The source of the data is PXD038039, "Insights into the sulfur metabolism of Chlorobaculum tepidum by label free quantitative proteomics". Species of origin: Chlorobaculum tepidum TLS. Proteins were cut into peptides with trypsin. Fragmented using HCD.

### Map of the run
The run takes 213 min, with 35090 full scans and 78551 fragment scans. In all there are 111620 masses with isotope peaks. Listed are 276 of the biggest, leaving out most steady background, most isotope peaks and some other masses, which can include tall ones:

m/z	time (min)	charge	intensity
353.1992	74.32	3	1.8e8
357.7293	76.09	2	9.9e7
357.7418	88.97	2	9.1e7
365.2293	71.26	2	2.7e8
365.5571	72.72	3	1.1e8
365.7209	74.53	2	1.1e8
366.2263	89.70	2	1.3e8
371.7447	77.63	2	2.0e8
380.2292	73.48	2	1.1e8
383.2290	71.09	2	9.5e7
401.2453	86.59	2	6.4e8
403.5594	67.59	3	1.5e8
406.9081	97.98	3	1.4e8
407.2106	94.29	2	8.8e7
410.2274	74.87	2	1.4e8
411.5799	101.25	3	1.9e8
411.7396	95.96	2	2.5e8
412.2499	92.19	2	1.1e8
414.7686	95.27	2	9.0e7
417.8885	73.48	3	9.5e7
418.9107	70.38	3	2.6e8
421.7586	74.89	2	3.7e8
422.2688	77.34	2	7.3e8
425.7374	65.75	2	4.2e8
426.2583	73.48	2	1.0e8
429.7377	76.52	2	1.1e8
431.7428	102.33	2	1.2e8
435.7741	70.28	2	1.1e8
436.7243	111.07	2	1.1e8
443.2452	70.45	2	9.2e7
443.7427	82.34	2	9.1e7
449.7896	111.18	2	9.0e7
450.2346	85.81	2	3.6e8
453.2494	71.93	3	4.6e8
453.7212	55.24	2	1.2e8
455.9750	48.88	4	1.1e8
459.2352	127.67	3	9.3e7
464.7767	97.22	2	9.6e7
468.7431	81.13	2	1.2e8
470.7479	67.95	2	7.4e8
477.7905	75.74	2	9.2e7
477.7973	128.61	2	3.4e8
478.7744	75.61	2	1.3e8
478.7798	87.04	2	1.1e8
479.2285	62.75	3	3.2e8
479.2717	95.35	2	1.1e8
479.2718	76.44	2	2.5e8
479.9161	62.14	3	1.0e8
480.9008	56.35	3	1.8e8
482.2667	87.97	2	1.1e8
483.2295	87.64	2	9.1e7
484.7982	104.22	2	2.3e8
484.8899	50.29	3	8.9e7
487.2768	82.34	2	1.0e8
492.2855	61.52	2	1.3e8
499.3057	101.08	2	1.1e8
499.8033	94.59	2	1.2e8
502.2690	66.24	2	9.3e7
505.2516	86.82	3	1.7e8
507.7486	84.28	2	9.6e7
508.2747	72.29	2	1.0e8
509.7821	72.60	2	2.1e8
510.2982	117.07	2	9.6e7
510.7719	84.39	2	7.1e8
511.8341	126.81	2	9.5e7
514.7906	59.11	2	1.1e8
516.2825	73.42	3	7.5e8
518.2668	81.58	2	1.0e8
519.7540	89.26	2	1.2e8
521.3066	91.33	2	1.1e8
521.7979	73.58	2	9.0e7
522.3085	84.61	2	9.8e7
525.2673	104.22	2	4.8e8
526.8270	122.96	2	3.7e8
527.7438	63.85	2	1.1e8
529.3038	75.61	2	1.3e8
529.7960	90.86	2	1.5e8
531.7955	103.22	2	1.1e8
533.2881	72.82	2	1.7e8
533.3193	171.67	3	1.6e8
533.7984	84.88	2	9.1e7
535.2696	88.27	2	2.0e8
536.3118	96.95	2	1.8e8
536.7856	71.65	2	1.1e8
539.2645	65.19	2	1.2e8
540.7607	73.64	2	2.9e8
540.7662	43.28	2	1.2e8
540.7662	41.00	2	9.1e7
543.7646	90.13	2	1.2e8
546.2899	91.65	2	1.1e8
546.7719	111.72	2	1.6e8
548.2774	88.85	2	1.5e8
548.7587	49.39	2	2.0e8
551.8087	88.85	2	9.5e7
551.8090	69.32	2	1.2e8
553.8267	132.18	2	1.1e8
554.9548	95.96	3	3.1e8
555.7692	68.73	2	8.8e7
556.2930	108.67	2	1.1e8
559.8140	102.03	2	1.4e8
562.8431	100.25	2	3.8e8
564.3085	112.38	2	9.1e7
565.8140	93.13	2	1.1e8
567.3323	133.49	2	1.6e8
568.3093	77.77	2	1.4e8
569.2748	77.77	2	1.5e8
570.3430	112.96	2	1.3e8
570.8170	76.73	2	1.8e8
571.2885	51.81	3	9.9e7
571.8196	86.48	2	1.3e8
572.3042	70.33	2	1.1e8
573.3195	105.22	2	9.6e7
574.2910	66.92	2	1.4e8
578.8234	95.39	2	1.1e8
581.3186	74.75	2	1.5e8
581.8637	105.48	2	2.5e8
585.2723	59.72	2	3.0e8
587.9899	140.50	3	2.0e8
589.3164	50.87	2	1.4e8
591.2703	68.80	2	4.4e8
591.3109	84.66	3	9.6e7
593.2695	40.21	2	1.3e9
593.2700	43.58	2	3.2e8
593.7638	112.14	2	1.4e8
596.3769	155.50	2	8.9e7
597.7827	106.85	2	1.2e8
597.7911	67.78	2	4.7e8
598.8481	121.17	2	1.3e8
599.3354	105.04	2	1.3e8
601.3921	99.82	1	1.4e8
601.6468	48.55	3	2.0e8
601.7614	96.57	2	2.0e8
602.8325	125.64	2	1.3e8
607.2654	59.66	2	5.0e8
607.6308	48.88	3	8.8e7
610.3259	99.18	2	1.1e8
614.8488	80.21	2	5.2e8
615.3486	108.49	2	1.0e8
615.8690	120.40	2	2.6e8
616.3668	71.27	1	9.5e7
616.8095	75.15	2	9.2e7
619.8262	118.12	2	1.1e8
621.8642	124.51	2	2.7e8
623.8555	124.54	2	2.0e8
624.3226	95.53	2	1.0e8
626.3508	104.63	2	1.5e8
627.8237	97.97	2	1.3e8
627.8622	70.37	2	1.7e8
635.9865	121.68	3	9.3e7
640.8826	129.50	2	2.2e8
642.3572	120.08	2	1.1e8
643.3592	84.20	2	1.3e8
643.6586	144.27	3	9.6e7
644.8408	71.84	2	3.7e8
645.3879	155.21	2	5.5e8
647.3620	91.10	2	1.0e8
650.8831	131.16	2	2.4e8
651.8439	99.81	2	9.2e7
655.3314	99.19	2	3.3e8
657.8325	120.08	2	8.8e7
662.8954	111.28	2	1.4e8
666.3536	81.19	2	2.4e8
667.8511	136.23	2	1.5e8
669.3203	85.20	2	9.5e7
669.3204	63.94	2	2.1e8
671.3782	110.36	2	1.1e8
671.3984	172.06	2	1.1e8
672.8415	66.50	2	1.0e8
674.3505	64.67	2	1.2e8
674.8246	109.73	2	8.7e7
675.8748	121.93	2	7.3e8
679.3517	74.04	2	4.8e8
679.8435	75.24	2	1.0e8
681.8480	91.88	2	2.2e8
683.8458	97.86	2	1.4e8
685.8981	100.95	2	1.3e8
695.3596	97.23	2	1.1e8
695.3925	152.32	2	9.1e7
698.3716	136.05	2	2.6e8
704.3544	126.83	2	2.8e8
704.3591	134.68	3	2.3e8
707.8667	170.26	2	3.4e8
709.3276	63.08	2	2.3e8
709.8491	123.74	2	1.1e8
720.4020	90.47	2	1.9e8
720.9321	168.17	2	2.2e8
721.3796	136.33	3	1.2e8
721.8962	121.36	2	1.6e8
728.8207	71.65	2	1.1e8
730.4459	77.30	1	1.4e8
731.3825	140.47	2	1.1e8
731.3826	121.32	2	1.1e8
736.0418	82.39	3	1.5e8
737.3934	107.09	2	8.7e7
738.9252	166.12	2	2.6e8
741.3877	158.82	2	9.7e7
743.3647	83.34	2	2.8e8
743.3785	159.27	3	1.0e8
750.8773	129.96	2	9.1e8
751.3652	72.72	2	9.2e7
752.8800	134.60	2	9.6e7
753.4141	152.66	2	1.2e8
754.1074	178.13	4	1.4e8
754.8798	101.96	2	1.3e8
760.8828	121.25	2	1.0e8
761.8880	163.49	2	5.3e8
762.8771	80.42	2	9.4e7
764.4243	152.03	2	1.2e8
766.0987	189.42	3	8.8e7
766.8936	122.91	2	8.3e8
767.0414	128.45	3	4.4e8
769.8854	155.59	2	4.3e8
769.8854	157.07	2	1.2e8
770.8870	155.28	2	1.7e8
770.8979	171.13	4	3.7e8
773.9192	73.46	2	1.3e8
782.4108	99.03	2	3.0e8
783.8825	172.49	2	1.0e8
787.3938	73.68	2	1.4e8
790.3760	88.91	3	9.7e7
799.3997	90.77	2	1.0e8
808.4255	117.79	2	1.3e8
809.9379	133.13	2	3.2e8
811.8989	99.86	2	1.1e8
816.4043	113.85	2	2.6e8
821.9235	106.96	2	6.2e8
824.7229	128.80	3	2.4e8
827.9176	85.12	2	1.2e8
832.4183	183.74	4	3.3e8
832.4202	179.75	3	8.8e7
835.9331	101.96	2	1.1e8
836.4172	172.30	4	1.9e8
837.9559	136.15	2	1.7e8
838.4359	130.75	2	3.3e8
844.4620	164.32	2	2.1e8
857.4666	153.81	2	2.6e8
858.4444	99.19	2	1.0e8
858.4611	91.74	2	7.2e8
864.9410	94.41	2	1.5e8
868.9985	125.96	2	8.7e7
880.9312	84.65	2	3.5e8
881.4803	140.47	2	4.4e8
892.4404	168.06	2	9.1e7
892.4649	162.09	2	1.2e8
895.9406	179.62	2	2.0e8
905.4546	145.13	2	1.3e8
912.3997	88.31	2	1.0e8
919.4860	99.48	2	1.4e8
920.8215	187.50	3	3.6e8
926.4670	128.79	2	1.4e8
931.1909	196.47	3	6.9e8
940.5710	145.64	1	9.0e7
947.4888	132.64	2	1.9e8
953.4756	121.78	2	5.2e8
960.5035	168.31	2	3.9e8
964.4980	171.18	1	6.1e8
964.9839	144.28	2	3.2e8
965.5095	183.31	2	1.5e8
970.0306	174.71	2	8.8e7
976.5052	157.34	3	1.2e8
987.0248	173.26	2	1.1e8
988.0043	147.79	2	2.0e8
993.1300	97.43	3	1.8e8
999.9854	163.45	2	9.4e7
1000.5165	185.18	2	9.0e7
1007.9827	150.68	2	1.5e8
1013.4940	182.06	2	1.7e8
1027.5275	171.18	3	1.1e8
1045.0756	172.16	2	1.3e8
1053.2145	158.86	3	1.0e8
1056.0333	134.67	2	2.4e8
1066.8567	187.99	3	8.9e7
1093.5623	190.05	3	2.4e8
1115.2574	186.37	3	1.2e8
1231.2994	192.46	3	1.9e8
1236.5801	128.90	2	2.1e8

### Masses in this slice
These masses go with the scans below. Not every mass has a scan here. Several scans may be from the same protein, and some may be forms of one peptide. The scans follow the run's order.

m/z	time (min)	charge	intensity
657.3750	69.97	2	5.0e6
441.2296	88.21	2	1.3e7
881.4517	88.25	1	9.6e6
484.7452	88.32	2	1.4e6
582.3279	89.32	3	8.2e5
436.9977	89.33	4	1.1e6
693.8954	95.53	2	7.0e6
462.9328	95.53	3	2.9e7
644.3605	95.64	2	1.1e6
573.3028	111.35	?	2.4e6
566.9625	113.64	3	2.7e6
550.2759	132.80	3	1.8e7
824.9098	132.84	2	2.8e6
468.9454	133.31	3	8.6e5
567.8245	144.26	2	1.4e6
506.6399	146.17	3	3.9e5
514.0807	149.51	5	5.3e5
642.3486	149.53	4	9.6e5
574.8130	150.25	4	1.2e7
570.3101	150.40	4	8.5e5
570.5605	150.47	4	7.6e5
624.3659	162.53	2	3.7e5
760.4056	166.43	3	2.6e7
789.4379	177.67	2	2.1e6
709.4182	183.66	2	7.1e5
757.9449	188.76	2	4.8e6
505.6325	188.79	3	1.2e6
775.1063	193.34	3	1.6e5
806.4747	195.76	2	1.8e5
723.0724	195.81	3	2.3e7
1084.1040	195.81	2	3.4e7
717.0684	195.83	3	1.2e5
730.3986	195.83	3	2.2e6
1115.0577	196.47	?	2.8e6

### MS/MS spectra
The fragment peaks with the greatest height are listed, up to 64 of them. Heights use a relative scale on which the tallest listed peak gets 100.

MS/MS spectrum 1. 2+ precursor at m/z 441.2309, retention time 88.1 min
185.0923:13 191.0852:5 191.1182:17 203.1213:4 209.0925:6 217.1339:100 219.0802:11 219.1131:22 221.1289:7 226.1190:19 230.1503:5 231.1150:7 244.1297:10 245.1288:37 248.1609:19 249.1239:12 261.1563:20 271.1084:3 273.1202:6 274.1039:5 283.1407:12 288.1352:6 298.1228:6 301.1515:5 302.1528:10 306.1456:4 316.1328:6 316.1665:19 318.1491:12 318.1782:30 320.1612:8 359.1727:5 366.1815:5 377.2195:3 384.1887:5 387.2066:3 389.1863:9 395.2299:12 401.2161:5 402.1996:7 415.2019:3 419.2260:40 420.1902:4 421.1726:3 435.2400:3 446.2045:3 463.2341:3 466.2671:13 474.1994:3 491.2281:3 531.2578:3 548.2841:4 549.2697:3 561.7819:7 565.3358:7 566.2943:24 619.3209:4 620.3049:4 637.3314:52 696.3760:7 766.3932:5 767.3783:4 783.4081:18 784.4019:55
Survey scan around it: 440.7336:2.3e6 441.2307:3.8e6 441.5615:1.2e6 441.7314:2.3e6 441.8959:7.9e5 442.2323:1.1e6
Best candidate: PFAFTGNK (confidence 99%)
Protein: Glutamine synthetase (glnA, Q8KCK4)
Interpreted peaks:
mz,ion
191.1182,int FA-CO
217.1339,a2
219.1131,int FA
221.1289,int FT-CO
231.1150,int FT-H2O
244.1297,y2-NH3
245.1288,b2
249.1239,int FT
261.1563,y2
273.1202,int TGN
288.1352,int FTG-H2O
301.1515,y3-NH3
302.1528,int AFT-H2O
306.1456,int FTG
316.1665,b3
318.1782,y3
320.1612,int AFT
366.1815,int FAF
384.1887,y7-NH3++
401.2161,y4-H2O
402.1996,y4-NH3
419.2260,y4
420.1902,int FTGN
435.2400,a4
463.2341,b4
548.2841,y5-H2O
549.2697,y5-NH3
566.2943,y5
619.3209,y6-H2O
620.3049,y6-NH3
637.3314,y6
766.3932,y7-H2O
767.3783,y7-NH3
784.4019,y7

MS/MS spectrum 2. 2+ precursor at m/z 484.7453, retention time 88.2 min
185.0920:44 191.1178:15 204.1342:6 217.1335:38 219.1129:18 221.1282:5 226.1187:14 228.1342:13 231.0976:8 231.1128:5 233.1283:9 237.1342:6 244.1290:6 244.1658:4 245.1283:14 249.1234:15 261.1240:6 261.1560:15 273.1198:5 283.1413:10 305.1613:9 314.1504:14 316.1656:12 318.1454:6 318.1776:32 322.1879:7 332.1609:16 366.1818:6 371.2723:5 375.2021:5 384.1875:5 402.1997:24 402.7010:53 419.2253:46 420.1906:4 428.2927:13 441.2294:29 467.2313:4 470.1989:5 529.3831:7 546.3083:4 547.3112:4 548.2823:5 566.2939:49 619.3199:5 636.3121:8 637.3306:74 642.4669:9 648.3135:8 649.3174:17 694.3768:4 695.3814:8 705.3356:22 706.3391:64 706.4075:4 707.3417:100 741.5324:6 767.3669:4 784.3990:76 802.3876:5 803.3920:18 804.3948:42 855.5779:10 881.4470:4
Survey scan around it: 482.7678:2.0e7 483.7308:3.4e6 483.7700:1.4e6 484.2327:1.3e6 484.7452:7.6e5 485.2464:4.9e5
Against scan 1, the neutral mass is about 87.03 Da heavier. Recurring here: scan 1's y2, y3, y4, y5, y6 and y7. Moved by the same mass: scan 1's b2 to 332.1609 (b3 here).
Best candidate: SPFAFTGNK (confidence 99%)
Protein: Glutamine synthetase (glnA, Q8KCK4)
Interpreted peaks:
mz,ion
185.0920,b2
191.1178,int FA-CO
217.1335,int PF-CO
219.1129,int FA
221.1282,int FT-CO
231.1128,int FT-H2O
244.1290,y2-NH3
245.1283,int PF
249.1234,int FT
261.1560,y2
273.1198,int TGN
314.1504,b3-H2O
316.1656,int PFA
318.1776,y3
332.1609,b3
366.1818,int FAF
384.1875,y7-NH3++
402.1997,y4-NH3
419.2253,y4
420.1906,int FTGN
441.2294,y8++
467.2313,int FAFT
548.2823,y5-H2O
566.2939,y5
619.3199,y6-H2O
637.3306,y6
767.3669,y7-NH3
784.3990,y7
881.4470,y8

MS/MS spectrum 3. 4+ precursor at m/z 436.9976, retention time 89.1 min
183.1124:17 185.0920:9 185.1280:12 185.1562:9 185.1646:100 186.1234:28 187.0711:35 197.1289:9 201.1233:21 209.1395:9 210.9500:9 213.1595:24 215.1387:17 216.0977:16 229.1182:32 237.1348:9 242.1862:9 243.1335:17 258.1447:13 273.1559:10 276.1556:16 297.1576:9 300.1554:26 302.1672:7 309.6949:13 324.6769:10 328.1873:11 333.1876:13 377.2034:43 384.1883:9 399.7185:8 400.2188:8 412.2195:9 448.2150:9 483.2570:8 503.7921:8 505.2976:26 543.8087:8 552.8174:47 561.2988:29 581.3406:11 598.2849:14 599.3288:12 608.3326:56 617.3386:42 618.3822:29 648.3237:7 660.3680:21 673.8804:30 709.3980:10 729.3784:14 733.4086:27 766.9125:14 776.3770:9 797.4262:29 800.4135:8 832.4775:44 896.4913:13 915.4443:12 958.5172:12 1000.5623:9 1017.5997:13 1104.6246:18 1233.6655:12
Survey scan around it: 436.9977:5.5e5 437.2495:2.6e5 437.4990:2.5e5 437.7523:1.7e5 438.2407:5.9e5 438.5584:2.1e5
Best candidate: VLDAIESGKVDLKTEK (confidence 99%)
Protein: Glutamine synthetase (glnA, Q8KCK4)
Interpreted peaks:
mz,ion
185.1280,int AI
185.1646,a2
186.1234,int GK
187.0711,int DA
201.1233,int LD-CO
213.1595,b2
215.1387,int IE-CO
229.1182,int LD
242.1862,int LK
243.1335,int IE
258.1447,y2-H2O
273.1559,int SGK
276.1556,y2
300.1554,int LDA
309.6949,y5++
328.1873,b3
377.2034,y3
400.2188,int GKVD
505.2976,y4
543.8087,y10-H2O++
552.8174,y10++
608.3326,y11-H2O++
617.3386,y11++
618.3822,y5
673.8804,y12++
709.3980,y13++
733.4086,y6
766.9125,y14++
832.4775,y7
1000.5623,y9-NH3
1017.5997,y9
1104.6246,y10
1233.6655,y11

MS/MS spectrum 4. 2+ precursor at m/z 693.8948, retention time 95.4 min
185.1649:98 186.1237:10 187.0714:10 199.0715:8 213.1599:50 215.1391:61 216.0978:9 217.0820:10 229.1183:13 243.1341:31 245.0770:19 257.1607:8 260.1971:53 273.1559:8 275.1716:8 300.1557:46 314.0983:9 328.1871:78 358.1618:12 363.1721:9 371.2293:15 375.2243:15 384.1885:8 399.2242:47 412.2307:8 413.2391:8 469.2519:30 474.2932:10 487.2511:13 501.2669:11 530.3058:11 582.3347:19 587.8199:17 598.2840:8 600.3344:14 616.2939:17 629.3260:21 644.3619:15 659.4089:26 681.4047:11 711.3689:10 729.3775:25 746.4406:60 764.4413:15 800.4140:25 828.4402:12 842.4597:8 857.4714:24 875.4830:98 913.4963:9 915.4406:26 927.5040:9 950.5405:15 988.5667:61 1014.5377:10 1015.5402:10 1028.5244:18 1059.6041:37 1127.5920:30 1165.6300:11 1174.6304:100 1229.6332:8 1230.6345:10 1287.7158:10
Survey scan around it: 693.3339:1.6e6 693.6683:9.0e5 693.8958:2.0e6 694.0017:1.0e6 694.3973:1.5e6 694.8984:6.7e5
Against scan 3, the neutral mass is about 358.19 Da lighter. Shared peaks include that scan's b2 and b3. Shifted by that mass: that scan's y5 to 260.1971 (y2 here), y6 to 375.2243 (y3 here), y7 to 474.2932 (y4 here), y9 to 659.4089 (y6 here), y10 to 746.4406 (y7 here).
Best candidate: VLDAIESGKVDLK (confidence 99%)
Protein: Glutamine synthetase (glnA, Q8KCK4)
Interpreted peaks:
mz,ion
185.1649,a2
186.1237,int GK
187.0714,int DA
199.0715,int ES-H2O
213.1599,b2
217.0820,int ES
229.1183,int LD
260.1971,y2
273.1559,int SGK
300.1557,int LDA
328.1871,b3
371.2293,a4
375.2243,y3
399.2242,b4
413.2391,int LDAI
474.2932,y4
530.3058,y10++
587.8199,y11++
644.3619,y12++
659.4089,y6
746.4406,y7
857.4714,y8-H2O
875.4830,y8
913.4963,b9
988.5667,y9
1059.6041,y10
1127.5920,b11
1174.6304,y11
1287.7158,y12
Apparently also in the isolation window: LEDESAGFSQSVM(ox)VIGHQK/3 at m/z 693.33, with b2 243.1341, y2 275.1716, b3 358.1618, y3 412.2307, y4 469.2519, y5 582.3347, y6 681.4047, y7 828.4402, y8 927.5040, y9 1014.5377, y11 1229.6332

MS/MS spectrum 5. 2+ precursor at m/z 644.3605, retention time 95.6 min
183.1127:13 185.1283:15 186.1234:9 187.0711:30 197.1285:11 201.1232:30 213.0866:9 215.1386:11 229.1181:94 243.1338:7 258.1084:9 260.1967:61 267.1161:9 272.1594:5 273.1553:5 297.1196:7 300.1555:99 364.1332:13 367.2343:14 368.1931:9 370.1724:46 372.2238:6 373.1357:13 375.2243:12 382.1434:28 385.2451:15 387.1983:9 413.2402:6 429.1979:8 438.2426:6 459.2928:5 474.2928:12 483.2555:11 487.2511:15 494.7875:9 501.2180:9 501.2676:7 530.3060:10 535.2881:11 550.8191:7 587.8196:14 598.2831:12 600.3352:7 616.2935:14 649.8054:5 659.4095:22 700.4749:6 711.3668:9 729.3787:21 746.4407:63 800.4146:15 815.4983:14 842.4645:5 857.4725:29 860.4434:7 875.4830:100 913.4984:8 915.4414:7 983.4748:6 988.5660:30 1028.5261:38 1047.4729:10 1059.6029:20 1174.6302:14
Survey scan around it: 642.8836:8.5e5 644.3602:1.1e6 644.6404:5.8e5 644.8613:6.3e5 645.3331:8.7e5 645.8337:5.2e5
Relative to scan 4, this peptide measures about 99.07 Da lighter. Shared peaks include that scan's y6, y7, y8, y9, y10, y10++, y11 and y11++. Shifted by that mass: scan 4's b3 to 229.1181 (b2 here), b4 to 300.1555 (b3 here), b11 to 1028.5261 (b10 here).
Best candidate: LDAIESGKVDLK (confidence 99%)
Protein: Glutamine synthetase (glnA, Q8KCK4)
Interpreted peaks:
mz,ion
185.1283,int AI
186.1234,int GK
187.0711,int DA
201.1232,a2
215.1386,int IE-CO
229.1181,b2
243.1338,int IE
260.1967,y2
272.1594,a3
273.1553,int SGK
300.1555,b3
372.2238,int SGKV
375.2243,y3
385.2451,a4
413.2402,b4
429.1979,int DAIE
438.2426,y8++
474.2928,y4
494.7875,y9++
530.3060,y10++
587.8196,y11++
659.4095,y6
746.4407,y7
857.4725,y8-H2O
875.4830,y8
913.4984,b9
988.5660,y9
1028.5261,b10
1059.6029,y10
1174.6302,y11

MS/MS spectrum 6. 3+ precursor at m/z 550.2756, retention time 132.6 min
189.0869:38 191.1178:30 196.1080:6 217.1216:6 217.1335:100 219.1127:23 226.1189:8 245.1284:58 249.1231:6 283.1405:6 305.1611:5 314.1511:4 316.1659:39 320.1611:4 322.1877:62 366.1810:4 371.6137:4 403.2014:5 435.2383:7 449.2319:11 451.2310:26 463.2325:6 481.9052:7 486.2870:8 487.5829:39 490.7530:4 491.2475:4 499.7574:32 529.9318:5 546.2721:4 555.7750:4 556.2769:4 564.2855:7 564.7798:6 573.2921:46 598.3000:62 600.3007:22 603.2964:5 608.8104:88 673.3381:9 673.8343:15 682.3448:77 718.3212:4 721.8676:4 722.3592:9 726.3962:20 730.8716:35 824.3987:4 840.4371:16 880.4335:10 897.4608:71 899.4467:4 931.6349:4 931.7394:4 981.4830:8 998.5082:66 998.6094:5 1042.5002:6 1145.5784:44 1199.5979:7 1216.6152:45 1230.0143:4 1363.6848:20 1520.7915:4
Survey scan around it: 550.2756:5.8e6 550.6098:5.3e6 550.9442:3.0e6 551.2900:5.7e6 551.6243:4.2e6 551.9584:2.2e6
Best candidate: TSPFAFTGNKFEFR (confidence 99%)
Protein: Glutamine synthetase (glnA, Q8KCK4)
Interpreted peaks:
mz,ion
189.0869,b2
191.1178,int FA-CO
217.1335,int PF-CO
219.1127,int FA
226.1189,y3++
245.1284,int PF
249.1231,int FT
305.1611,y2-NH3
316.1659,int PFA
320.1611,int AFT
322.1877,y2
366.1810,int FAF
403.2014,int SPFA
449.2319,y7++
451.2310,y3
463.2325,int PFAF
487.5829,y12+++
490.7530,y8-H2O++
491.2475,y8-NH3++
499.7574,y8++
564.2855,y9-H2O++
564.7798,y9-NH3++
573.2921,y9++
598.3000,y4
600.3007,y10-NH3++
608.8104,y10++
673.3381,y11-H2O++
673.8343,y11-NH3++
682.3448,y11++
721.8676,y12-H2O++
722.3592,y12-NH3++
726.3962,y5
730.8716,y12++
840.4371,y6
880.4335,y7-NH3
897.4608,y7
981.4830,y8-NH3
998.5082,y8
1145.5784,y9
1199.5979,y10-NH3
1216.6152,y10
1363.6848,y11

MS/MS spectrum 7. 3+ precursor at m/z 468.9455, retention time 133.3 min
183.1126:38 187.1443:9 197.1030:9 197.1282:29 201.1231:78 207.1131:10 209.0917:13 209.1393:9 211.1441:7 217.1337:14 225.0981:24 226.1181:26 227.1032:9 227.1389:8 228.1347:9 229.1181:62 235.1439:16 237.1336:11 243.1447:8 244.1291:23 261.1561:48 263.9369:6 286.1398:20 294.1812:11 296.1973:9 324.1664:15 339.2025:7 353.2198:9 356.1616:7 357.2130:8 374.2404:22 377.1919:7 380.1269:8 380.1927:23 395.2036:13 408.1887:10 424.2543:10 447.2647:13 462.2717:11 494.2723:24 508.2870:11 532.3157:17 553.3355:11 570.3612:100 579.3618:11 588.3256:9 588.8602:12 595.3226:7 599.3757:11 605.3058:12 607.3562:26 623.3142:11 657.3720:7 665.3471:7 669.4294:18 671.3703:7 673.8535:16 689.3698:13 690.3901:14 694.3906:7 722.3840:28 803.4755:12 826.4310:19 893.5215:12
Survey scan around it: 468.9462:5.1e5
Best candidate: LDLGLSHVPVLNK (confidence 99%)
Protein: Glutamine synthetase (glnA, Q8KCK4)
Interpreted peaks:
mz,ion
201.1231,a2
229.1181,b2
243.1447,y2-H2O
244.1291,y2-NH3
261.1561,y2
286.1398,int DLG
296.1973,int VPV
324.1664,int SHV
357.2130,y3-NH3
374.2404,y3
395.2036,int GLSH
424.2543,int PVLN
447.2647,y8++
532.3157,y10++
553.3355,y5-NH3
570.3612,y5
588.8602,y11++
669.4294,y6
893.5215,y8

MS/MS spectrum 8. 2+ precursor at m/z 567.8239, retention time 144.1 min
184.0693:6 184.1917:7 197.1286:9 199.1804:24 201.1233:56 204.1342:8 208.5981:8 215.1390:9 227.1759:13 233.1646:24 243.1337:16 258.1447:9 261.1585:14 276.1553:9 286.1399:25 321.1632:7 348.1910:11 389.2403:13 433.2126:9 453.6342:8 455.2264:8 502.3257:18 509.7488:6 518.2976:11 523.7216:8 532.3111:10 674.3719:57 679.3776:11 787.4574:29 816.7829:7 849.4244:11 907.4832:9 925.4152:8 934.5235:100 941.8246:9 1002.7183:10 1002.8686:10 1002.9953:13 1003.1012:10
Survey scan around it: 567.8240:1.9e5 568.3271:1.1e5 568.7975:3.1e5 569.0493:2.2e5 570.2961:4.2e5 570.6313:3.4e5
Best candidate: TVFLGDLLEK (confidence 99%)
Protein: Glutamine synthetase (glnA, Q8KCK4)
Interpreted peaks:
mz,ion
199.1804,int LL-CO
201.1233,b2
215.1390,int LE-CO
227.1759,int LL
233.1646,int FL-CO
243.1337,int LE
258.1447,y2-H2O
261.1585,int FL
276.1553,y2
286.1399,int LGD
348.1910,b3
389.2403,y3
502.3257,y4
518.2976,b5
674.3719,y6
787.4574,y7
934.5235,y8

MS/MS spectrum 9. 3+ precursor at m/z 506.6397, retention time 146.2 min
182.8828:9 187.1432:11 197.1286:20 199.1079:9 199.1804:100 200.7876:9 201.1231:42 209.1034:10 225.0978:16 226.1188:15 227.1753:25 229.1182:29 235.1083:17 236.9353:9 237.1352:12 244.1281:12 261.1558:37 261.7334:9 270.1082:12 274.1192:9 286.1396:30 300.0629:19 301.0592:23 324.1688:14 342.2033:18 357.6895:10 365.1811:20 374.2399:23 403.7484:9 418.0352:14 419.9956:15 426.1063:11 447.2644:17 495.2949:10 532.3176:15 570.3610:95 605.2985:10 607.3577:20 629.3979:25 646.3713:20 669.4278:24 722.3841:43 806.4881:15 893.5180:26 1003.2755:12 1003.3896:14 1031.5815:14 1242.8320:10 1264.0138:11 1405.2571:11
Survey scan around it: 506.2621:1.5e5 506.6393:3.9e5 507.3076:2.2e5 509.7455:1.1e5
Against scan 7, the neutral mass is about 113.08 Da heavier. The peaks in common include that scan's y2, y3, y5, y6, y8, y8++ and y10++. Shifted by that mass: scan 7's b2 to 342.2033 (b3 here).
Best candidate: ILDLGLSHVPVLNK (confidence 99%)
Protein: Glutamine synthetase (glnA, Q8KCK4)
Interpreted peaks:
mz,ion
197.1286,int VP
199.1804,a2
201.1231,int LS
225.0978,int SH
227.1753,b2
229.1182,int LD
237.1352,int HV
244.1281,y2-NH3
261.1558,y2
286.1396,int DLG
324.1688,int SHV
342.2033,b3
374.2399,y3
403.7484,y7++
447.2644,y8++
495.2949,y9-NH3++
532.3176,y10++
570.3610,y5
646.3713,y12++
669.4278,y6
806.4881,y7
893.5180,y8

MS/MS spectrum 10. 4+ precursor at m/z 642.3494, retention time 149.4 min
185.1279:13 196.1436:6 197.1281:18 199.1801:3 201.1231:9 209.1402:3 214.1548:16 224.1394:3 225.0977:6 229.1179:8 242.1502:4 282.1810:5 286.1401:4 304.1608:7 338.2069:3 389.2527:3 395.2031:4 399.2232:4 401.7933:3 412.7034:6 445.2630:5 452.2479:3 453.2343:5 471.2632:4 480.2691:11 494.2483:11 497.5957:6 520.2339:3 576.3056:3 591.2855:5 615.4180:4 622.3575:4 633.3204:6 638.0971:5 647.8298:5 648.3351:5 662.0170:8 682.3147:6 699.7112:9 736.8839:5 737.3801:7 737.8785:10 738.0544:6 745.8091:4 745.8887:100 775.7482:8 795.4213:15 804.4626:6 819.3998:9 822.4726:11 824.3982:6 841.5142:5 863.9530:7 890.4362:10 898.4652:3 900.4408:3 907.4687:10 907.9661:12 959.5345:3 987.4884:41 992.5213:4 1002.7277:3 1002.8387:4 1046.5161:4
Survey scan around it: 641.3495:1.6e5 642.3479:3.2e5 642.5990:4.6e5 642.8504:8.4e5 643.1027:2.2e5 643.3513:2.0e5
Best candidate: QILDLGLSHVPVLNKDYTDRNR (confidence 99%)
Protein: Glutamine synthetase (glnA, Q8KCK4)
Interpreted peaks:
mz,ion
197.1281,int VP
201.1231,int LS
214.1548,a2
224.1394,b2-H2O
225.0977,int SH
229.1179,int LD
242.1502,b2
286.1401,int DLG
338.2069,b3-NH3
395.2031,int GLSH
399.2232,int LDLG
412.7034,y6++
445.2630,y3
452.2479,b4-H2O
453.2343,b4-NH3
480.2691,b9-H2O++
497.5957,y12+++
576.3056,y14+++
591.2855,y9++
622.3575,b6-H2O
638.0971,prec-NH3++++
647.8298,y10++
648.3351,y10++ isotope
662.0170,y17+++
699.7112,y18+++
736.8839,y12-H2O++
737.3801,y12-NH3++
737.8785,y12-NH3++ isotope
738.0544,y19+++
745.8887,y12++
775.7482,y20+++
795.4213,y13++
822.4726,b8-H2O
824.3982,y6
863.9530,y14++
898.4652,y15-H2O++
907.4687,y15++
907.9661,y15++ isotope
959.5345,b9-H2O
992.5213,y17++
Apparently also in the isolation window: IALPAWLTDER/2 at m/z 642.85, with b2 185.1279, y2 304.1608, y4 520.2339, y5 633.3204, y6 819.3998, y7 890.4362, y8 987.4884

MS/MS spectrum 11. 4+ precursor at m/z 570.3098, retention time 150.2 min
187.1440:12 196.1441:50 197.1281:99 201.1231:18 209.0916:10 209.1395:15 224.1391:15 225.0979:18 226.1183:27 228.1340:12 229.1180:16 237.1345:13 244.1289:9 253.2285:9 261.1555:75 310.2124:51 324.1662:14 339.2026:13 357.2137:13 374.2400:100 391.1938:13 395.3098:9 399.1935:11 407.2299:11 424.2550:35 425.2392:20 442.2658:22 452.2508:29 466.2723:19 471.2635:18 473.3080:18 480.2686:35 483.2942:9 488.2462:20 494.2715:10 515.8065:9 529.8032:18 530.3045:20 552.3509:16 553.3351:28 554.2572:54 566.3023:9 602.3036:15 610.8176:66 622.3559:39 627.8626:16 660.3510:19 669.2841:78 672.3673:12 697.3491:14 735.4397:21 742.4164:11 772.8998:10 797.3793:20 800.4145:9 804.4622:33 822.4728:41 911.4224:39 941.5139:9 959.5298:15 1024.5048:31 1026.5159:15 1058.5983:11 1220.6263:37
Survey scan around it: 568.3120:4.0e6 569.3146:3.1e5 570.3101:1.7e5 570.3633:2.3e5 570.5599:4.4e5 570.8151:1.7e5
Best candidate: QILDLGLS(-h2o)HVPVLNKDYTDR (confidence 50%); alternatively QILD(-h2o)LGLSHVPVLNKDYTDR (confidence 30%)
The fragments leave the site open.
Protein: Glutamine synthetase (glnA, Q8KCK4)
Interpreted peaks for the first candidate:
mz,ion
197.1281,int VP
201.1231,int LD-CO
209.1395,int HV-CO
224.1391,b2-H2O
228.1340,int LN
229.1180,int LD
237.1345,int HV
244.1289,int KD
310.2124,int PVL
391.1938,y3
399.1935,y6++
424.2550,int PVLN
452.2508,b4-H2O
471.2635,b9-H2O++
480.2686,b9++
529.8032,b10++
530.3045,b10++ isotope
552.3509,int PVLNK
554.2572,y4
602.3036,y10-NH3++
610.8176,y10++
622.3559,b6-H2O
627.8626,b12++
660.3510,y11++
669.2841,y5
735.4397,b7-H2O
797.3793,y6
804.4622,b8-H2O
822.4728,b8
911.4224,y7
941.5139,b9-H2O
959.5298,b9
1024.5048,y8
1058.5983,b10
1220.6263,y10

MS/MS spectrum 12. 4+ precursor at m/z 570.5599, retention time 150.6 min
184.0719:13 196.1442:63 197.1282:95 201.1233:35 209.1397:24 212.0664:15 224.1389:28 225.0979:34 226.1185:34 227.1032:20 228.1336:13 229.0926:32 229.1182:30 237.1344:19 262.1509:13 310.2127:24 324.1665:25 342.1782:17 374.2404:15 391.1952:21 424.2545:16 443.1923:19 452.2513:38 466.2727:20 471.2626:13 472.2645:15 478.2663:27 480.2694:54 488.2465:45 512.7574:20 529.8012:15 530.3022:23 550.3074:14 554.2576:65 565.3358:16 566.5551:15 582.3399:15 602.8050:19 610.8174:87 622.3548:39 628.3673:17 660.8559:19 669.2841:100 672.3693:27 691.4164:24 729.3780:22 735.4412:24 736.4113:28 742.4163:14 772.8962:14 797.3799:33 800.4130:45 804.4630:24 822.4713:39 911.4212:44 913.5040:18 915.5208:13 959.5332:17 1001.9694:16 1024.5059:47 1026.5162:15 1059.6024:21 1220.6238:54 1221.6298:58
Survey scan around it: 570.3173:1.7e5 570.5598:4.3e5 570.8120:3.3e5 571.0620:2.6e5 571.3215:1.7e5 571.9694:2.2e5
Best candidate: (pyro)-QILDLGLSHVPVLNKDYTDR (confidence 90%)
Protein: Glutamine synthetase (glnA, Q8KCK4)
Interpreted peaks:
mz,ion
197.1282,a2
310.2127,a3
324.1665,int SHV
342.1782,y8+++
391.1952,y3
424.2545,int PVLN
512.7574,y8++
530.3022,b10++
554.2576,y4
610.8174,y10++
669.2841,y5
797.3799,y6
911.4212,y7
1024.5059,y8
1220.6238,y10
1221.6298,y10 isotope

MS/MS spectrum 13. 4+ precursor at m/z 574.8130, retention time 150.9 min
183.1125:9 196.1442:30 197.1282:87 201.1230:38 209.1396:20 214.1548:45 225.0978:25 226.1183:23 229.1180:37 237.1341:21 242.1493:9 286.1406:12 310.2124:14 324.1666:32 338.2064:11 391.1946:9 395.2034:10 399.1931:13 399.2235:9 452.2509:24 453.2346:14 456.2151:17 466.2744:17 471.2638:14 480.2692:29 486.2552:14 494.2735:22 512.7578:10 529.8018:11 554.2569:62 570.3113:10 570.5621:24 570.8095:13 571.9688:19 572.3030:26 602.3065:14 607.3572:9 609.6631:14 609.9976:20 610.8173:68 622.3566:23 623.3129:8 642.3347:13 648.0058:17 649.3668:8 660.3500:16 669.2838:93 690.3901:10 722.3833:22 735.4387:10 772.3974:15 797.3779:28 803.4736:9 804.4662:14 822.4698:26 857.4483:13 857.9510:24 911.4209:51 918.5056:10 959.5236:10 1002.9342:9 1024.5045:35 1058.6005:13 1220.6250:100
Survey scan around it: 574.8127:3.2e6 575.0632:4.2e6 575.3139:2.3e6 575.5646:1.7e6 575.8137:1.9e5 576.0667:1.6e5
Compared with scan 12, the neutral mass is about 17.01 Da heavier. The peaks in common include that scan's y4, y5, y6, y7, y8, y8++, y10 and y10++.
Best candidate: QILDLGLSHVPVLNKDYTDR (confidence 99%)
Protein: Glutamine synthetase (glnA, Q8KCK4)
Interpreted peaks:
mz,ion
183.1125,int LS-H2O
197.1282,int VP
201.1230,int LS
209.1396,int HV-CO
214.1548,a2
225.0978,int SH
229.1180,int LD
237.1341,int HV
242.1493,b2
286.1406,int DLG
310.2124,int PVL
324.1666,int SHV
338.2064,b3-NH3
391.1946,y3
395.2034,int GLSH
399.1931,y6++
399.2235,int LDLG
452.2509,b4-H2O
453.2346,b4-NH3
456.2151,y7++
480.2692,b9-H2O++
486.2552,y12+++
512.7578,y8++
529.8018,b10-H2O++
554.2569,y4
570.3113,prec-H2O++++
570.5621,prec-NH3++++
570.8095,prec-NH3++++ isotope
571.9688,y15+++
572.3030,y15+++ isotope
602.3065,y10-NH3++
609.6631,y16+++
609.9976,y16+++ isotope
610.8173,y10++
622.3566,b6-H2O
648.0058,y17+++
660.3500,y11++
669.2838,y5
735.4387,b7-H2O
772.3974,y13++
797.3779,y6
822.4698,b8-H2O
857.4483,y15++
857.9510,y15++ isotope
911.4209,y7
959.5236,b9-H2O
1024.5045,y8
1058.6005,b10-H2O
1220.6250,y10

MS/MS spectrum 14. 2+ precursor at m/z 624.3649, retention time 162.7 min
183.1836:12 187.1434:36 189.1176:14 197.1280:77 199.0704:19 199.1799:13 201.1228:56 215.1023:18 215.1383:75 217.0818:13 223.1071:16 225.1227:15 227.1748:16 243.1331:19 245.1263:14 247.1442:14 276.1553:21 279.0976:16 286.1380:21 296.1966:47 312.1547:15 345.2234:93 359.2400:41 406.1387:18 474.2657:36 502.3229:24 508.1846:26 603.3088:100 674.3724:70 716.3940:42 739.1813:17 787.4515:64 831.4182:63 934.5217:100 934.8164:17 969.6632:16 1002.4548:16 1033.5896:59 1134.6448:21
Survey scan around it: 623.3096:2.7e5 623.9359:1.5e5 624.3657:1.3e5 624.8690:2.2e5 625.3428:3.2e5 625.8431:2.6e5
Relative to scan 8, the neutral mass is about 113.08 Da heavier. The peaks in common include scan 8's y2, y4, y6, y7 and y8.
Best candidate: ITVFLGDLLEK (confidence 99%)
Protein: Glutamine synthetase (glnA, Q8KCK4)
Interpreted peaks:
mz,ion
187.1434,a2
197.1280,b2-H2O
199.1799,int LL-CO
201.1228,int TV
215.1383,b2
225.1227,int LE-H2O
227.1748,int LL
243.1331,int LE
247.1442,int VF
276.1553,y2
286.1380,int LGD
296.1966,b3-H2O
502.3229,y4
674.3724,y6
787.4515,y7
934.5217,y8
1033.5896,y9
1134.6448,y10

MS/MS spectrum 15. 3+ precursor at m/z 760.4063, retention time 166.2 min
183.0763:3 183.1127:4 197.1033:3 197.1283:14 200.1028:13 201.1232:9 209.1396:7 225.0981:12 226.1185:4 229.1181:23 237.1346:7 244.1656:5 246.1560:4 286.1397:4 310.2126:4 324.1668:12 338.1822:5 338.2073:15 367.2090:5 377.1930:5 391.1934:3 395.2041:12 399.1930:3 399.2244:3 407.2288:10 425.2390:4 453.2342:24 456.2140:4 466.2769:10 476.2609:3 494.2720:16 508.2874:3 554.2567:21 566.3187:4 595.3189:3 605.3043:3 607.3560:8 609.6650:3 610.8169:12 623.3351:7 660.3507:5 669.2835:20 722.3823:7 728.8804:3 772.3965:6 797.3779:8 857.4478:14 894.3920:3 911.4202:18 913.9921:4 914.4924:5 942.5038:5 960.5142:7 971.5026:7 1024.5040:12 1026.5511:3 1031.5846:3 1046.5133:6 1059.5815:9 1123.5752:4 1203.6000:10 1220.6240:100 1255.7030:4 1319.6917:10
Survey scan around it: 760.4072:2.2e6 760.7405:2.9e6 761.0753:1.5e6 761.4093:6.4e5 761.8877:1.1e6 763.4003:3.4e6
Same neutral mass as scan 12, at another charge, but 16 min later. The peaks in common include scan 12's y3, y4, y5, y6, y7, y8, y10 and y10++.
Best candidate: (pyro)-QILDLGLSHVPVLNKDYTDR (confidence 99%)
Protein: Glutamine synthetase (glnA, Q8KCK4)
Interpreted peaks:
mz,ion
183.1127,int LS-H2O
197.1033,int SH-CO
197.1283,a2
201.1232,int LS
209.1396,int HV-CO
225.0981,int SH
229.1181,int LD
237.1346,int HV
286.1397,int DLG
310.2126,a3
324.1668,int SHV
338.1822,int LSH
338.2073,b3
391.1934,y3
395.2041,int GLSH
399.1930,y6++
399.2244,int LDLG
425.2390,a4
453.2342,b4
456.2140,y7++
554.2567,y4
566.3187,b5
610.8169,y10++
623.3351,b6
660.3507,y11++
669.2835,y5
728.8804,y12++
772.3965,y13++
797.3779,y6
857.4478,y15++
894.3920,y7-NH3
911.4202,y7
913.9921,y16++
914.4924,y16++ isotope
942.5038,b9-H2O
960.5142,b9
971.5026,y17++
1024.5040,y8
1031.5846,a10
1059.5815,b10
1123.5752,y9
1203.6000,y10-NH3
1220.6240,y10
1255.7030,b12
1319.6917,y11

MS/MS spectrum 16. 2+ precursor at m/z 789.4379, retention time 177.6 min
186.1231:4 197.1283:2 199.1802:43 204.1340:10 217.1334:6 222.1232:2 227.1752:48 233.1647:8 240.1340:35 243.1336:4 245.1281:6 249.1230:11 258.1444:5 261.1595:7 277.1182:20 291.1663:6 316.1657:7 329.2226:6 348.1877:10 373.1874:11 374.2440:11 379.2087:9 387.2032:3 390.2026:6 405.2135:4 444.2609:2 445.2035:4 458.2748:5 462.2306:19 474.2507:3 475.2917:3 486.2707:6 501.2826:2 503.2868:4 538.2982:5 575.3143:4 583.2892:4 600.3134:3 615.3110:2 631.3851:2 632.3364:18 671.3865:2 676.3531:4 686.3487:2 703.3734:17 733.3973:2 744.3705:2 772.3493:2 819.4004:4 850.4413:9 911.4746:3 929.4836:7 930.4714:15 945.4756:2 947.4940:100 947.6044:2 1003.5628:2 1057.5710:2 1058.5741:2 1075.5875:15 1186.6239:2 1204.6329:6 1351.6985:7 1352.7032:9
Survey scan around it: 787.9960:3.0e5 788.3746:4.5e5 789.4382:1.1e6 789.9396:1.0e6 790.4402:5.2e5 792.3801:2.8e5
Best candidate: LLFEKPFAGINGSGK (confidence 99%)
Protein: Glutamine synthetase (glnA, Q8KCK4)
Interpreted peaks:
mz,ion
186.1231,y2-H2O
199.1802,a2
204.1340,y2
217.1334,int PF-CO
227.1752,b2
233.1647,int LF-CO
240.1340,int EK-H2O
245.1281,int PF
249.1230,int FE-CO
258.1444,int EK
261.1595,int LF
277.1182,int FE
291.1663,y3
316.1657,int PFA
348.1877,y4
373.1874,int PFAG
374.2440,b3
387.2032,int FEK-H2O
390.2026,int LFE
405.2135,int FEK
444.2609,int KPFA
445.2035,y5-NH3
462.2306,y5
474.2507,y10++
475.2917,a4
486.2707,int PFAGI
503.2868,b4
538.2982,y11++
575.3143,y6
600.3134,int PFAGIN
615.3110,y7-NH3
631.3851,b5
632.3364,y7
676.3531,y13++
686.3487,y8-NH3
703.3734,y8
850.4413,y9
929.4836,y10-H2O
930.4714,y10-NH3
947.4940,y10
1003.5628,b9
1057.5710,y11-H2O
1058.5741,y11-H2O isotope
1075.5875,y11
1186.6239,y12-H2O
1204.6329,y12
1351.6985,y13
1352.7032,y13 isotope

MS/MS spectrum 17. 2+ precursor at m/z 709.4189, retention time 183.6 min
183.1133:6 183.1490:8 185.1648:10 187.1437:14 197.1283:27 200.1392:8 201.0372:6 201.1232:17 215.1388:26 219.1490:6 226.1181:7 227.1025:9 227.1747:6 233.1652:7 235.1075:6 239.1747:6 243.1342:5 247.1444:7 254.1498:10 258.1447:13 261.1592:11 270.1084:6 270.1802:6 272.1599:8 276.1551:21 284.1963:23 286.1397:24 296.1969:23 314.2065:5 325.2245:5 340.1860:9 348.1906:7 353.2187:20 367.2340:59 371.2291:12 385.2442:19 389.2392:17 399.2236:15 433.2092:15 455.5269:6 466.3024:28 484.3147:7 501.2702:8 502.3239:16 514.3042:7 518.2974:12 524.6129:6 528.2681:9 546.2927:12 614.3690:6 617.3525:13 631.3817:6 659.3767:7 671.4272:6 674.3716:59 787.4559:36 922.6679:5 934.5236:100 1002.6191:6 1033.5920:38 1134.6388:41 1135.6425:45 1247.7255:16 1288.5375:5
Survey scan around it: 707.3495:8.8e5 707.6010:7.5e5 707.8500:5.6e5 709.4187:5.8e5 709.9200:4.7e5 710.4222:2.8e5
Relative to scan 14, this peptide measures about 170.11 Da heavier. The peaks in common include that scan's y2, y4, y6, y7, y8, y9 and y10. Moved by the same mass: scan 14's b2 to 385.2442 (b4 here).
Best candidate: AVITVFLGDLLEK (confidence 99%)
Protein: Glutamine synthetase (glnA, Q8KCK4)
Interpreted peaks:
mz,ion
183.1133,int TV-H2O
187.1437,int IT-CO
197.1283,int IT-H2O
201.1232,int TV
215.1388,int IT
219.1490,int VF-CO
227.1747,int LL
233.1652,int FL-CO
243.1342,int LE
247.1444,int VF
258.1447,y2-H2O
261.1592,int FL
276.1551,y2
284.1963,b3
286.1397,int LGD
296.1969,int VIT-H2O
314.2065,int VIT
348.1906,int TVF
367.2340,b4-H2O
371.2291,y3-H2O
385.2442,b4
389.2392,y3
399.2236,int LGDL
433.2092,int FLGD
466.3024,b5-H2O
484.3147,b5
502.3239,y4
617.3525,y5
631.3817,b6
674.3716,y6
787.4559,y7
934.5236,y8
1033.5920,y9
1134.6388,y10
1135.6425,y10 isotope
1247.7255,y11

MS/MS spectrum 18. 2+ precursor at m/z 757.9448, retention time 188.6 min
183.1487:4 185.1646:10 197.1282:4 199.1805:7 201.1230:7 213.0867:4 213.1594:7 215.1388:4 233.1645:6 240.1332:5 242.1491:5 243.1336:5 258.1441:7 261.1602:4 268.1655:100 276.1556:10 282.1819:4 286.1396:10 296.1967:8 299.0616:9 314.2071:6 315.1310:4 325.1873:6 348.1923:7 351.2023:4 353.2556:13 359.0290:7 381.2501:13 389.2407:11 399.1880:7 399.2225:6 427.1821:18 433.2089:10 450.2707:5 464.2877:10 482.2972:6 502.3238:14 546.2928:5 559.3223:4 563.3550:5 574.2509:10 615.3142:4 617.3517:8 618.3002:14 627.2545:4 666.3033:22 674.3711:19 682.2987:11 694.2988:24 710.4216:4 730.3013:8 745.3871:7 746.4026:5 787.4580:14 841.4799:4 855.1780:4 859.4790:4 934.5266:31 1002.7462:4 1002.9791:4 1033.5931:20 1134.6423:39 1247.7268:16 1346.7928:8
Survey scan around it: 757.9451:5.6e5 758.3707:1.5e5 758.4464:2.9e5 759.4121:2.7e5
Compared with scan 17, the neutral mass is about 97.05 Da heavier. Shared peaks include scan 17's y4, y5, y6, y7, y8, y9, y10 and y11. Shifted by that mass: scan 17's b3 to 381.2501 (b4 here), b4 to 482.2972 (b5 here).
Best candidate: PAVITVFLGDLLEK (confidence 99%)
Protein: Glutamine synthetase (glnA, Q8KCK4)
Interpreted peaks:
mz,ion
185.1646,int VI-CO
197.1282,int IT-H2O
201.1230,int TV
213.1594,int VI
215.1388,int IT
233.1645,int FL-CO
243.1336,int LE
258.1441,y2-H2O
261.1602,int FL
268.1655,b3
276.1556,y2
286.1396,int LGD
296.1967,int VIT-H2O
314.2071,int VIT
348.1923,int TVF
353.2556,a4
381.2501,b4
389.2407,y3
399.2225,int LGDL
433.2089,int FLGD
464.2877,b5-H2O
482.2972,b5
502.3238,y4
563.3550,b6-H2O
617.3517,y5
674.3711,y6
710.4216,b7-H2O
787.4580,y7
934.5266,y8
1033.5931,y9
1134.6423,y10
1247.7268,y11
1346.7928,y12

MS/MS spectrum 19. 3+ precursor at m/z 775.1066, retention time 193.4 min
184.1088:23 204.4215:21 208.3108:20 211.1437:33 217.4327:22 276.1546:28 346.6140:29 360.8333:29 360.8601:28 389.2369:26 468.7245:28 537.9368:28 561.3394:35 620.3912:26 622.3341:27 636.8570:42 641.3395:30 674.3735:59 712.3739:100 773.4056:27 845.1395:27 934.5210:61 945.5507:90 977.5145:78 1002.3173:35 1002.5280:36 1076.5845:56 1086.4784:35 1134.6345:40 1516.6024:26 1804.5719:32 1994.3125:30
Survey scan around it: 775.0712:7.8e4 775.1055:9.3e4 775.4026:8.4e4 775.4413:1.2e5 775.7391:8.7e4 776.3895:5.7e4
Compared with scan 18, the neutral mass is about 808.42 Da heavier. Shared peaks include that scan's y2, y3, y6, y8 and y10. Moved by the same mass: that scan's b3 to 1076.5845 (b11 here).
Best candidate: RLGANEAPPAVITVFLGDLLEK (confidence 90%)
Protein: Glutamine synthetase (glnA, Q8KCK4)
Interpreted peaks:
mz,ion
276.1546,y2
389.2369,y3
636.8570,b13-H2O++
641.3395,b6
674.3735,y6
712.3739,b7
934.5210,y8
977.5145,b10
1076.5845,b11
1134.6345,y10

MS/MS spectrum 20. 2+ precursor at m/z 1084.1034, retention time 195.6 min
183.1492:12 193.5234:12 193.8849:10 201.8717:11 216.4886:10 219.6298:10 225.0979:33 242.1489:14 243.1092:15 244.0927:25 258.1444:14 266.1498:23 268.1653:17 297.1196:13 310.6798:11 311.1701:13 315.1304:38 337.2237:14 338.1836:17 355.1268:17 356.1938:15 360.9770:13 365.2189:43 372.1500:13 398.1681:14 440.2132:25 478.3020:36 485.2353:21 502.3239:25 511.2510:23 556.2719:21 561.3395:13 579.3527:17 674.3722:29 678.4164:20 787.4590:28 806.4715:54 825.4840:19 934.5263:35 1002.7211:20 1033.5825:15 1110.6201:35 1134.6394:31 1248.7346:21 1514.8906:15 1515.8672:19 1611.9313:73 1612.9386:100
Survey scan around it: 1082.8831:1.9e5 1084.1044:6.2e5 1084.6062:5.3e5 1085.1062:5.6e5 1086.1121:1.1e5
Relative to scan 19, the neutral mass is about 156.11 Da lighter. The peaks in common include that scan's y6, y8 and y10. Moved by the same mass: that scan's b6 to 485.2353 (b5 here), b7 to 556.2719 (b6 here).
Best candidate: LGANEAPPAVITVFLGDLLEK (confidence 99%)
Protein: Glutamine synthetase (glnA, Q8KCK4)
Interpreted peaks:
mz,ion
242.1489,b3
243.1092,int GAN
258.1444,y2-H2O
266.1498,int APP
268.1653,int PAV
297.1196,int ANE-H2O
315.1304,int ANE
338.1836,b4-H2O
356.1938,b4
365.2189,int PPAV
372.1500,int GANE
478.3020,int PPAVI
485.2353,b5
502.3239,y4
556.2719,b6
579.3527,int PPAVIT
674.3722,y6
787.4590,y7
806.4715,y15++
934.5263,y8
1134.6394,y10
1514.8906,y14
1611.9313,y15
1612.9386,y15 isotope

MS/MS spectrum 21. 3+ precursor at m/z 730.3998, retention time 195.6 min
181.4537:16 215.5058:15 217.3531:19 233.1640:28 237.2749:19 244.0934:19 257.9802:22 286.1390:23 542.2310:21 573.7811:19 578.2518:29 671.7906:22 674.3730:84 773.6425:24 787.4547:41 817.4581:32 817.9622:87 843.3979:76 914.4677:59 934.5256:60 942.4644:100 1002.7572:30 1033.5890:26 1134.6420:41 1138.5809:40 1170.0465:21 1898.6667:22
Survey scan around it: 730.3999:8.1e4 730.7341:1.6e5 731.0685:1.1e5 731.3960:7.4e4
Best candidate: LGANEAPPAVITVFLGDLLEK with a sodium ion in place of a proton (+21.982 Da); the site is not settled (confidence 40%)
Protein: Glutamine synthetase (glnA, Q8KCK4), if the peptide is right
Interpreted peaks:
mz,ion
286.1390,int LGD
578.2518,b6
674.3730,y6
787.4547,y7
843.3979,b9
914.4677,a10
934.5256,y8
942.4644,b10
1033.5890,y9
1134.6420,y10
1138.5809,b12-H2O

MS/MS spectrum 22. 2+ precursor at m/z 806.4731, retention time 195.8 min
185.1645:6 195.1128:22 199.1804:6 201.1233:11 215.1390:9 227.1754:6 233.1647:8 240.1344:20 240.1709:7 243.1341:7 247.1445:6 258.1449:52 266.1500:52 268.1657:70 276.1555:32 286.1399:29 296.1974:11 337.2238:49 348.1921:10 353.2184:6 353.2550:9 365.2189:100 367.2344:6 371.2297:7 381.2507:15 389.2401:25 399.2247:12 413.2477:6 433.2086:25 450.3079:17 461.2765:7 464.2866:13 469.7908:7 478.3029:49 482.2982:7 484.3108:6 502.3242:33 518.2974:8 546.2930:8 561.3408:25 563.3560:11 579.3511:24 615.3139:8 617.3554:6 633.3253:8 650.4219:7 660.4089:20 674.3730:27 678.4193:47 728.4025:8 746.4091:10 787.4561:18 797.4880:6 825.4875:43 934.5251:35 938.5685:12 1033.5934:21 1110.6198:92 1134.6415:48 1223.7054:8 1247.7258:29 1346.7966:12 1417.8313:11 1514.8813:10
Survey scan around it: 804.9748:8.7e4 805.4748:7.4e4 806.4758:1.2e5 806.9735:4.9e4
Compared with scan 18, this peptide measures about 97.06 Da heavier. The peaks in common include scan 18's y5, y6, y7, y8, y9, y10, y11 and y12. Moved by the same mass: scan 18's b3 to 365.2189 (b4 here), b4 to 478.3029 (b5 here), b5 to 579.3511 (b6 here).
Best candidate: PPAVITVFLGDLLEK (confidence 99%)
Protein: Glutamine synthetase (glnA, Q8KCK4)
Interpreted peaks:
mz,ion
195.1128,b2
199.1804,int LL-CO
201.1233,int TV
215.1390,int IT
227.1754,int LL
243.1341,int LE
247.1445,int VF
258.1449,y2-H2O
266.1500,b3
268.1657,int PAV
276.1555,y2
286.1399,int LGD
337.2238,a4
348.1921,int TVF
365.2189,b4
371.2297,y3-H2O
381.2507,int PAVI
389.2401,y3
399.2247,int LGDL
433.2086,int FLGD
450.3079,a5
461.2765,int ITVF
478.3029,b5
482.2982,int PAVIT
484.3108,y4-H2O
502.3242,y4
561.3408,b6-H2O
579.3511,b6
617.3554,y5
650.4219,a7
660.4089,b7-H2O
674.3730,y6
678.4193,b7
787.4561,y7
797.4880,a8
825.4875,b8
934.5251,y8
938.5685,b9
1033.5934,y9
1110.6198,b11
1134.6415,y10
1223.7054,b12
1247.7258,y11
1346.7966,y12
1417.8313,y13
1514.8813,y14

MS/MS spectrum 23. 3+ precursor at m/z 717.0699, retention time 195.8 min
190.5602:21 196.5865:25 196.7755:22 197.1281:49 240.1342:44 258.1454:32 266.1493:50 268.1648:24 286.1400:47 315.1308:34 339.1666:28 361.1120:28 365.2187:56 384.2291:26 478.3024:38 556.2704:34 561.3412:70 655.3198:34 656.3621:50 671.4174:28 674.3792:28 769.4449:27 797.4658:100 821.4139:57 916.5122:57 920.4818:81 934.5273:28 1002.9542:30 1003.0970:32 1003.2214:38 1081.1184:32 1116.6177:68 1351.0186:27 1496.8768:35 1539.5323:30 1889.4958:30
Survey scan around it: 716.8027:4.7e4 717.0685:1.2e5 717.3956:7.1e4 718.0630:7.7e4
Best candidate: no reliable match

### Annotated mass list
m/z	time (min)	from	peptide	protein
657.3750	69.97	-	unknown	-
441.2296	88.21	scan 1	PFAFTGNK	glnA
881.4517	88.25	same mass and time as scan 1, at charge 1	PFAFTGNK	glnA
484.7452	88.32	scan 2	SPFAFTGNK	glnA
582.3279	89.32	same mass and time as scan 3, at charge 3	VLDAIESGKVDLKTEK	glnA
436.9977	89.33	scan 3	VLDAIESGKVDLKTEK	glnA
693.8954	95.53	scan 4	VLDAIESGKVDLK	glnA
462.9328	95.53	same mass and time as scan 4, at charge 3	VLDAIESGKVDLK	glnA
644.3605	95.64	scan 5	LDAIESGKVDLK	glnA
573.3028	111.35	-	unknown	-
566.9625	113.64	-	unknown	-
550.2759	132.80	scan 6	TSPFAFTGNKFEFR	glnA
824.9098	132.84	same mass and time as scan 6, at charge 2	TSPFAFTGNKFEFR	glnA
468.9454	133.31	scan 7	LDLGLSHVPVLNK	glnA
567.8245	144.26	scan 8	TVFLGDLLEK	glnA
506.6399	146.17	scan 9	ILDLGLSHVPVLNK	glnA
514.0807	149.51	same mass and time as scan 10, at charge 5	QILDLGLSHVPVLNKDYTDRNR	glnA
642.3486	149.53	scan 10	QILDLGLSHVPVLNKDYTDRNR	glnA
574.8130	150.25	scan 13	QILDLGLSHVPVLNKDYTDR	glnA
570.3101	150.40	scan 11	QILDLGLS(-h2o)HVPVLNKDYTDR (site uncertain)	glnA
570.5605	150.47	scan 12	(pyro)-QILDLGLSHVPVLNKDYTDR	glnA
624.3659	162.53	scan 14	ITVFLGDLLEK	glnA
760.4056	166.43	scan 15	(pyro)-QILDLGLSHVPVLNKDYTDR	glnA
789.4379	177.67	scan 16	LLFEKPFAGINGSGK	glnA
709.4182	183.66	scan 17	AVITVFLGDLLEK	glnA
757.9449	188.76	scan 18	PAVITVFLGDLLEK	glnA
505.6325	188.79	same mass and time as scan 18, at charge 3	PAVITVFLGDLLEK	glnA
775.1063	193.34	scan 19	RLGANEAPPAVITVFLGDLLEK	glnA
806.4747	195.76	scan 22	PPAVITVFLGDLLEK	glnA
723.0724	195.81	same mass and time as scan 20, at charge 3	LGANEAPPAVITVFLGDLLEK	glnA
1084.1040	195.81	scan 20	LGANEAPPAVITVFLGDLLEK	glnA
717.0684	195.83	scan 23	unknown	-
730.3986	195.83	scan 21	LGANEAPPAVITVFLGDLLEK with a sodium ion in place of a proton (+21.982 Da) (unlocalised) (only a guess)	glnA, if the peptide is right
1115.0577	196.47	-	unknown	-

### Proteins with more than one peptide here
- Scans 1, 2, 3, 4, 5, 6, 7, 8, 9, 10, 11, 12, 13, 14, 15, 16, 17, 18, 19, 20 and 22: 18 peptides of Glutamine synthetase (glnA, Q8KCK4). These scans cover residues 314-328 and 385-458 of its 714 residues. Scan 21 may belong here too.